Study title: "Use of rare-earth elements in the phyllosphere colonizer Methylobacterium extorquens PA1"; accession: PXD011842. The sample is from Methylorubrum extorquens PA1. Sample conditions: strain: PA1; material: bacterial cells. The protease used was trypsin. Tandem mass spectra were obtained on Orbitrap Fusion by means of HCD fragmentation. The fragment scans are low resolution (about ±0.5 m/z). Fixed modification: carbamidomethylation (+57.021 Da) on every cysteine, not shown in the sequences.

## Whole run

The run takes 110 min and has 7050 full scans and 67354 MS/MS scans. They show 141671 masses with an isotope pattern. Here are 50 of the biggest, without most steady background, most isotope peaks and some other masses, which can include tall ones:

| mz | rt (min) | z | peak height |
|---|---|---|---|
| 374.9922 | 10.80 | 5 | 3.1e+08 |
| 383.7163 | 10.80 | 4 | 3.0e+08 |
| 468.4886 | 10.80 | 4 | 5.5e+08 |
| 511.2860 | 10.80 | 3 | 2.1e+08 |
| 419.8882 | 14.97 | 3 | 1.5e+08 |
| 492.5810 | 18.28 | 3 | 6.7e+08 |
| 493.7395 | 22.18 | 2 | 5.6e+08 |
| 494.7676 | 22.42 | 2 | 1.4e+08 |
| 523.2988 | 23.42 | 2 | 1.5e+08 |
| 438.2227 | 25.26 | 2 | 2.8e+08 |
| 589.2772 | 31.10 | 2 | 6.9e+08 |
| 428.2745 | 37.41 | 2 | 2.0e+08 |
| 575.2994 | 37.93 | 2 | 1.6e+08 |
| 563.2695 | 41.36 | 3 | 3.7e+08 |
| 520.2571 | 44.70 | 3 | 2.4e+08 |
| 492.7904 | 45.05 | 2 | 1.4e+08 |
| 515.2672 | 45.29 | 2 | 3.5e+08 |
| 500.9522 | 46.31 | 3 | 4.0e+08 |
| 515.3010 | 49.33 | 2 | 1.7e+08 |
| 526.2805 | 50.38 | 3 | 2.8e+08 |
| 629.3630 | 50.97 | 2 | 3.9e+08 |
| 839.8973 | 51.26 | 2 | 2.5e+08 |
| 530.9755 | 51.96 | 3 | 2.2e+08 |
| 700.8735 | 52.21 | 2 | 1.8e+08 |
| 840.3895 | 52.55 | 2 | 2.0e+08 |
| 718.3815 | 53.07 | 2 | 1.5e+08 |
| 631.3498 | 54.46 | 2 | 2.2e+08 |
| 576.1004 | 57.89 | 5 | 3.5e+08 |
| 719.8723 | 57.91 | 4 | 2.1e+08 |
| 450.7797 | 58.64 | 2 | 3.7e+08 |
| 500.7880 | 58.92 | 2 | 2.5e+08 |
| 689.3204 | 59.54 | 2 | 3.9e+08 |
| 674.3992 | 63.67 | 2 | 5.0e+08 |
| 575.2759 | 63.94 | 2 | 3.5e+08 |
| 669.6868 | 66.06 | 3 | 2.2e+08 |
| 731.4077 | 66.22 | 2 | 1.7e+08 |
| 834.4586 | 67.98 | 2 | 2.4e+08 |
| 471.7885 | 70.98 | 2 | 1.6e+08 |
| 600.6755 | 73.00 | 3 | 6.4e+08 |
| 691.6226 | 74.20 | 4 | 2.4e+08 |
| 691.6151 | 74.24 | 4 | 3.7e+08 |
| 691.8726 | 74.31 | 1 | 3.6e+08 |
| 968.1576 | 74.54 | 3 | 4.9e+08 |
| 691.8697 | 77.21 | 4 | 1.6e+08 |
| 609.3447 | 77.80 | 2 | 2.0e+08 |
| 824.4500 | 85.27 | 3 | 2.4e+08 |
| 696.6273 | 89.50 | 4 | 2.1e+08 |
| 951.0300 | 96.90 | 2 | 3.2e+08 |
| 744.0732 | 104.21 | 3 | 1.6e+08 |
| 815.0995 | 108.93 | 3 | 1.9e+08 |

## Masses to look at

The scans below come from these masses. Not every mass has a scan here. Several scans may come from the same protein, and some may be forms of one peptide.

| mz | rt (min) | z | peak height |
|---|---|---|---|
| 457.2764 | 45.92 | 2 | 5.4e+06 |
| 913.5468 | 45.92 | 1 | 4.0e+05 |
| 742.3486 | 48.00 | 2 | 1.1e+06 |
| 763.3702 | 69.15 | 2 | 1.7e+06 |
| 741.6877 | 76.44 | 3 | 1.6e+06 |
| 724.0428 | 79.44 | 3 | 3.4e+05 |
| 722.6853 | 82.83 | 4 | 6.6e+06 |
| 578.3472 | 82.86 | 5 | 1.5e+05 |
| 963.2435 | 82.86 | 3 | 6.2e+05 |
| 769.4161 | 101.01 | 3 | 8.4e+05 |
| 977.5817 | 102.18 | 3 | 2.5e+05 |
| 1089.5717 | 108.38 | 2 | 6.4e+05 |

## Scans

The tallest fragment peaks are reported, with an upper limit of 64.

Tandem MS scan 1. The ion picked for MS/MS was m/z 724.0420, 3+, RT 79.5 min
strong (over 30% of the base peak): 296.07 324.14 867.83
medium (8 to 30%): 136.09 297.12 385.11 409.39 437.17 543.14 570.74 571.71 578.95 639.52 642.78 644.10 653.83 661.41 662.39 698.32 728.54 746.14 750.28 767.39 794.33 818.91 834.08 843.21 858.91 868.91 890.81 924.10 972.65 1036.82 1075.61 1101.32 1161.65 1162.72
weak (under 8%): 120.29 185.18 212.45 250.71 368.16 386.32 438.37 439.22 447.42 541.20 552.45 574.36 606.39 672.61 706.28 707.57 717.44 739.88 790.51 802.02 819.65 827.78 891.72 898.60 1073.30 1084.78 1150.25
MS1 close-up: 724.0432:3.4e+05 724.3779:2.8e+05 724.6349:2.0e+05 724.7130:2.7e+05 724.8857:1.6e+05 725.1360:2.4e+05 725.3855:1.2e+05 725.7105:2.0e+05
Possible sequences:
1) CYIPFGTAVSIATKPFAGNR - 90%
Interpreted peaks:
  867.83 y17++
  296.07 a2
  324.14 b2
  437.17 b3
  661.41 y6
  924.10 y18++
  1161.65 y11
  662.39 y6 iso1
  578.95 y17+++
  136.09 immonium Y
  818.91 y16++
  120.29 immonium F
  438.37 b3 iso1

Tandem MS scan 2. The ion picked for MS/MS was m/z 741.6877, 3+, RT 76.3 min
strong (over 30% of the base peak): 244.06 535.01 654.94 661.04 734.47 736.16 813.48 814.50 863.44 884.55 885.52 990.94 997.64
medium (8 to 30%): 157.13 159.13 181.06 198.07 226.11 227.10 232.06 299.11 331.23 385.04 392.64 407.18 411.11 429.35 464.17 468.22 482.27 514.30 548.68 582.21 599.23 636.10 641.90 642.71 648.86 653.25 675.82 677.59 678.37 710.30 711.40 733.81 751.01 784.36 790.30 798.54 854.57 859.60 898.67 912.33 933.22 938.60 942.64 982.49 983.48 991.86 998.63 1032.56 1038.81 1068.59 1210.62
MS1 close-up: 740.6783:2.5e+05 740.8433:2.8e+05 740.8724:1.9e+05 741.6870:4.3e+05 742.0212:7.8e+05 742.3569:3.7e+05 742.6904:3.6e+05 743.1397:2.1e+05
Possible sequences:
1) QDPSAEEIADVAIACANHVGR - 99%
Interpreted peaks:
  661.04 y19+++
  736.16 precursor-H2O+++
  884.55 y8
  990.94 y19++
  813.48 y7
  244.06 b2
  535.01 y10++
  997.64 y9
  227.10 b2-NH3
  677.59 y13++
  582.21 y5
  898.67 y17++
  1068.59 y10
  733.81 y14++
  331.23 y3
  653.25 y6
  226.11 b2-H2O
  641.90 y12++
  798.54 y15++
  482.27 b5-NH3
  468.22 y4
  232.06 y2

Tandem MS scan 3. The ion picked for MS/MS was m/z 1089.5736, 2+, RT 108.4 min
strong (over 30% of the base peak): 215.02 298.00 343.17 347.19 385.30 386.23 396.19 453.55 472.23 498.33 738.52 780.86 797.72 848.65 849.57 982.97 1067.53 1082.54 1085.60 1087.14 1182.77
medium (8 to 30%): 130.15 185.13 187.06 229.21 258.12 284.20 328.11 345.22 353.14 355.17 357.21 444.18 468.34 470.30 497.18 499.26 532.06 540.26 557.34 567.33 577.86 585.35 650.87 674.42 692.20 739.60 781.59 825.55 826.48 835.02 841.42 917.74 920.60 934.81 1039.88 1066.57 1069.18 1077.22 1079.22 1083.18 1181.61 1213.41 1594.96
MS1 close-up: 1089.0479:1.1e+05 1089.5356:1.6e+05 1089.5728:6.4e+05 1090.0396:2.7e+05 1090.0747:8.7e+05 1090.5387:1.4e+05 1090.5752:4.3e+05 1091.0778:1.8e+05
Possible sequences:
1) DVIGLSPDSIDFAGMSLIVTK - 99%
Interpreted peaks:
  385.30 b4
  498.33 b5
  347.19 y3
  215.02 b2
  982.97 y19++
  386.23 b4 iso1
  797.72 y15++ or b8
  848.65 y8
  187.06 a2
  1066.57 y10
  357.21 a4
  470.30 a5
  557.34 a6
  585.35 b6
  1181.61 y11
  328.11 b3
  567.33 b6-H2O
  130.15 y1-NH3

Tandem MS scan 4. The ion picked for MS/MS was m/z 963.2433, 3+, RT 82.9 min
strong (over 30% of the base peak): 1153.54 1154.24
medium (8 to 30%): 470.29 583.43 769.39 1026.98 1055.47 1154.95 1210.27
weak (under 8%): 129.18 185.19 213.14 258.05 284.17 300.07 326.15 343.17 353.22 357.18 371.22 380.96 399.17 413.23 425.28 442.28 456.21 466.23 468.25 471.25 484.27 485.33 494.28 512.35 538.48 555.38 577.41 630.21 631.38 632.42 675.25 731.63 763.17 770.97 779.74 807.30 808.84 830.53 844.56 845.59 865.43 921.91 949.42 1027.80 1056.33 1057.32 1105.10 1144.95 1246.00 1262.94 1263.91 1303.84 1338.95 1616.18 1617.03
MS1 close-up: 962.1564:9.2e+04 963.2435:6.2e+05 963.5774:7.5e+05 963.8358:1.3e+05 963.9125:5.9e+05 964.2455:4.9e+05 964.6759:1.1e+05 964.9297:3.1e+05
Possible sequences:
1) VLADALPVGPLLIGPAKPAHILTPSVTAR - 99%
Interpreted peaks:
  1153.54 y23++
  769.39 y23+++
  1055.47 y21++
  470.29 b5
  1026.98 y20++
  583.43 b6 or y11++
  371.22 a4
  399.17 b4
  284.17 b3
  185.19 a2
  213.14 b2
  555.38 a6
  630.21 y6
  442.28 a5
  844.56 y8
  471.25 b5 iso1
  845.59 y8 iso1
  770.97 y15-H2O++

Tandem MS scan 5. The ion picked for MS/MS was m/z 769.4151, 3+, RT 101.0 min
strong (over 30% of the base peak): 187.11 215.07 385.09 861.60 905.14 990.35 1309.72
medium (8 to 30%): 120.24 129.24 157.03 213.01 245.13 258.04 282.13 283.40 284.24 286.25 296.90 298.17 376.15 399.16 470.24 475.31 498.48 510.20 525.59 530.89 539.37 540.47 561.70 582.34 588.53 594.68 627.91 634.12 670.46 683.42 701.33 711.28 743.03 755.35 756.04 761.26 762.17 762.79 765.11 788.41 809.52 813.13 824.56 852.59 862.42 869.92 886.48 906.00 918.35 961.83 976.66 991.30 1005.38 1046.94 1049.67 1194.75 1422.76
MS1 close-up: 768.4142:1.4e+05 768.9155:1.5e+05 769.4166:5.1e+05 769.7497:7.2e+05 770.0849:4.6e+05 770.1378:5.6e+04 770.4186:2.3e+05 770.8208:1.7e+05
Against scan 3, the neutral mass is about 128.09 Da heavier. Shared peaks include scan 3's b2 and b4. Shifted by that mass, divided by the ion's charge: that scan's y3 to 475.31 (y4 here), y8 to 976.66 (y9 here), y10 to 1194.75 (y11 here), y11 to 1309.72 (y12 here), y19++ to 1046.94 (y20++ here).
Possible sequences:
1) DVIGLSPDSIDFAGMSLIVTKK - 99%
Interpreted peaks:
  905.14 y17++
  861.60 y16++
  990.35 y19++
  187.11 a2
  215.07 b2
  385.09 b4
  1309.72 y12
  1046.94 y20++
  120.24 immonium F
  475.31 y4
  376.15 y3
  976.66 y9
  788.41 y7
  852.59 y16-H2O++
  1194.75 y11
  755.35 y14++
  813.13 y15++
  961.83 y18++
  701.33 y6
  683.42 y6-H2O
  470.24 a5
  1422.76 y13
  588.53 y5
  399.16 y11+++ or b8++

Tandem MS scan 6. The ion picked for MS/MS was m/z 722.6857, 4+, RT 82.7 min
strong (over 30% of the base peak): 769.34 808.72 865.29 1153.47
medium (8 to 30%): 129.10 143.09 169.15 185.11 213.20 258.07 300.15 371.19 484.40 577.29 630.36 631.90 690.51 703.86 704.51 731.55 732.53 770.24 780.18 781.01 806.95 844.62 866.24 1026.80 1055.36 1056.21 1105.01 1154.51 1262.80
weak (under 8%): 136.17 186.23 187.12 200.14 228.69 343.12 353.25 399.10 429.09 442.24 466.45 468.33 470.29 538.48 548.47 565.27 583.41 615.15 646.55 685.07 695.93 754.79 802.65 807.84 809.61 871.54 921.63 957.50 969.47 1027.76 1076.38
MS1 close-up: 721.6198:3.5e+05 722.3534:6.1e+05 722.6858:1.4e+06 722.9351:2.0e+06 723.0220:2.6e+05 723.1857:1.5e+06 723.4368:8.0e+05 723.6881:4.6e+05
The same neutral mass as scan 4, in a different charge state and at about the same time. Shared peaks include that scan's b4, b5, y6, y8, y20++, y21++, y23++ and y23+++.
Possible sequences:
1) VLADALPVGPLLIGPAKPAHILTPSVTAR - 99%
Interpreted peaks:
  769.34 y23+++
  808.72 y16++
  865.29 y17++
  1153.47 y23++
  185.11 a2
  213.20 b2
  631.90 y12++
  780.18 y15++
  1026.80 y20++
  1055.36 y21++
  703.86 y21+++
  806.95 y24+++
  731.55 y7 or y14++
  844.62 y8
  1262.80 y12
  630.36 y6
  577.29 y17+++
  1105.01 y22++
  695.93 y13++
  470.29 b5
  685.07 y20+++
  399.10 b4
  583.41 b6
  921.63 y18++

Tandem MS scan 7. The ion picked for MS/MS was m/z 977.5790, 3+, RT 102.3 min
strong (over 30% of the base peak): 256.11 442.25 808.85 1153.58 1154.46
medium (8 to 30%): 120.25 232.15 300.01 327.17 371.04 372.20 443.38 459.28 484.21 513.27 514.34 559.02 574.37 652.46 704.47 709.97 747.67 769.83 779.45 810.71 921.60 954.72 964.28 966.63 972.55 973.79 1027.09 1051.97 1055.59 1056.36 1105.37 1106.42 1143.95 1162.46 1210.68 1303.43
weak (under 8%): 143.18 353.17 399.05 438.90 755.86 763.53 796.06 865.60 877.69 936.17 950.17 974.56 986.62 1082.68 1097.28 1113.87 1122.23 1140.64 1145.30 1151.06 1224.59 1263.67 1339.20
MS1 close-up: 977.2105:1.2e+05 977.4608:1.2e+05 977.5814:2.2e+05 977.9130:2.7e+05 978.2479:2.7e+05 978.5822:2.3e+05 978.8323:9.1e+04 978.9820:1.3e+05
Possible sequences:
1) [Carbamyl]-VLADALPVGPLLIGPAKPAHILTPSVTAR - 40%
2) anything else - 60%
Interpreted peaks:
  1153.58 y23++
  256.11 b2
  442.25 b4
  808.85 y16++
  513.27 b5
  1055.59 y21++
  327.17 b3
  652.46 y19+++
  921.60 y18++
  1027.09 y20++
  443.38 b4 iso1
  143.18 b1
  1151.06 b23++

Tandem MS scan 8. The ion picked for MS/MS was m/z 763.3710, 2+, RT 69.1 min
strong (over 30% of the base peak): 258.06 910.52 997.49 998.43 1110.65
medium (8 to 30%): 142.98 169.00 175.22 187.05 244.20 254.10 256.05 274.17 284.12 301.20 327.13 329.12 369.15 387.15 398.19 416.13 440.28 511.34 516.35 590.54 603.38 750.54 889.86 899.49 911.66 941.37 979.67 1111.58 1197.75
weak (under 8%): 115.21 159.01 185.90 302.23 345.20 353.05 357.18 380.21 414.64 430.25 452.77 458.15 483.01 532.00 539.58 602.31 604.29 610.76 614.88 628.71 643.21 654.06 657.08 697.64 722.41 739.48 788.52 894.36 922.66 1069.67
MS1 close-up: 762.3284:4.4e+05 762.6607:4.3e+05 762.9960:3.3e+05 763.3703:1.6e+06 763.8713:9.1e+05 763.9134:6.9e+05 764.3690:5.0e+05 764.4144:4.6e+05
Possible sequences:
1) AADASLSCFSEIVR - 99%
Interpreted peaks:
  997.49 y8
  258.06 b3
  910.52 y7
  1110.65 y9
  998.43 y8 iso1
  1197.75 y10
  398.19 b5-H2O
  274.17 y2
  603.38 y5
  516.35 y4
  175.22 y1
  416.13 b5
  387.15 y3
  256.05 y2-H2O
  750.54 y6
  369.15 y3-H2O
  142.98 b2
  329.12 b4
  590.54 y10-H2O++
  1111.58 y9 iso1
  511.34 b6-H2O
  301.20 a4
  911.66 y7 iso1
  604.29 y5 iso1
  115.21 a2

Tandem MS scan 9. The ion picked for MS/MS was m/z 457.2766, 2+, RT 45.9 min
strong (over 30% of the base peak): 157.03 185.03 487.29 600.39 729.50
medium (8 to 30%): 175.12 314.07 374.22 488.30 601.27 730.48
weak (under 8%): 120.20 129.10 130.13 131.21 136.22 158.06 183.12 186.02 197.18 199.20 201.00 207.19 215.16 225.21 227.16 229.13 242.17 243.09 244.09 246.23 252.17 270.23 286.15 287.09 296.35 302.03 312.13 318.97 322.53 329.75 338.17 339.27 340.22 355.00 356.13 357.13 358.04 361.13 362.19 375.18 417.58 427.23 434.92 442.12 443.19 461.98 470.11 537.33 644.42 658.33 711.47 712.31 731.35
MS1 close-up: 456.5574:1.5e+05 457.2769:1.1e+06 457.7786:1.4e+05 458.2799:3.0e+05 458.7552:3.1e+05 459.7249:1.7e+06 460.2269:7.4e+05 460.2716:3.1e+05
Possible sequences:
1) ALELIQAR - 99%
Interpreted peaks:
  157.03 a2 or y1-H2O
  729.50 y6
  600.39 y5
  185.03 b2
  487.29 y4
  374.22 y3
  730.48 y6 iso1
  314.07 b3
  175.12 y1
  601.27 y5 iso1
  488.30 y4 iso1
  246.23 y2
  375.18 y3 iso1
  427.23 b4
  286.15 a3

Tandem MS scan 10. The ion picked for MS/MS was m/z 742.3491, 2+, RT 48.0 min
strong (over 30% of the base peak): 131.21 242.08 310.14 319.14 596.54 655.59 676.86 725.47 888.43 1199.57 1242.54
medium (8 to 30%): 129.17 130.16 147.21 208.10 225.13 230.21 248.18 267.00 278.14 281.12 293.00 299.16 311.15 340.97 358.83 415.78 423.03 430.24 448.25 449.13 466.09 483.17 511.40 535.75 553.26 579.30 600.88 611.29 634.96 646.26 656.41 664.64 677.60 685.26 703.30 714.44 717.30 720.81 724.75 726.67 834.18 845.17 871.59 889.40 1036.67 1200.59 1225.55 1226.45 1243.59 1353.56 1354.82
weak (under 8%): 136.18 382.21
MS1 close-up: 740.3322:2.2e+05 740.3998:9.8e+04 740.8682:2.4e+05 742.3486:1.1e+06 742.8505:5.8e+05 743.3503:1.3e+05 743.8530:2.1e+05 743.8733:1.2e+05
Possible sequences:
1) EAGDATTLQ[Deamidated]SQAYK - 85%
2) anything else - 15%
Interpreted peaks:
  888.43 b9
  725.47 y6
  310.14 y2
  596.54 y5
  147.21 y1
  646.26 b7
  129.17 y1-H2O
  889.40 b9 iso1
  726.67 y6 iso1
  579.30 y5-NH3
  1354.82 y13
  230.21 a3
  136.18 immonium Y

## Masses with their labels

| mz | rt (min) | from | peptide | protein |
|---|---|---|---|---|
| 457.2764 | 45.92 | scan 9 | ALELIQAR | dme |
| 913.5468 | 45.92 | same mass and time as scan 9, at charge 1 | ALELIQAR | dme |
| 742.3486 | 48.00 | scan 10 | EAGDATTLQ[Deamidated]SQAYK | Uncharacterized protein (A0A2N9ARQ6) |
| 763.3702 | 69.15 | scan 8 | AADASLSCFSEIVR | Phasin family protein (A0AAX3WL84) |
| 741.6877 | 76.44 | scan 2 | QDPSAEEIADVAIACANHVGR | dme |
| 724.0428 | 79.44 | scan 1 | CYIPFGTAVSIATKPFAGNR | Alpha/beta hydrolase (A0AAX3WEH3) |
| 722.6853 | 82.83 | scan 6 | VLADALPVGPLLIGPAKPAHILTPSVTAR | dme |
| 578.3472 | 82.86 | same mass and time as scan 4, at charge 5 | VLADALPVGPLLIGPAKPAHILTPSVTAR | dme |
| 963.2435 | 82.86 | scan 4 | VLADALPVGPLLIGPAKPAHILTPSVTAR | dme |
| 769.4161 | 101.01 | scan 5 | DVIGLSPDSIDFAGMSLIVTKK | dme |
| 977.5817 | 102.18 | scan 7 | [Carbamyl]-VLADALPVGPLLIGPAKPAHILTPSVTAR (only a guess) | dme, if the peptide is right |
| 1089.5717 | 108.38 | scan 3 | DVIGLSPDSIDFAGMSLIVTK | dme |

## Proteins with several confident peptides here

- Scans 2, 3, 4, 5, 6 and 9: 5 peptides of NAD-dependent malic enzyme (dme, A0A1S1P810, Methylorubrum extorquens). These scans cover residues 572-593, 605-625, 654-661 and 715-743 of its 777 residues. Scan 7 may belong here too.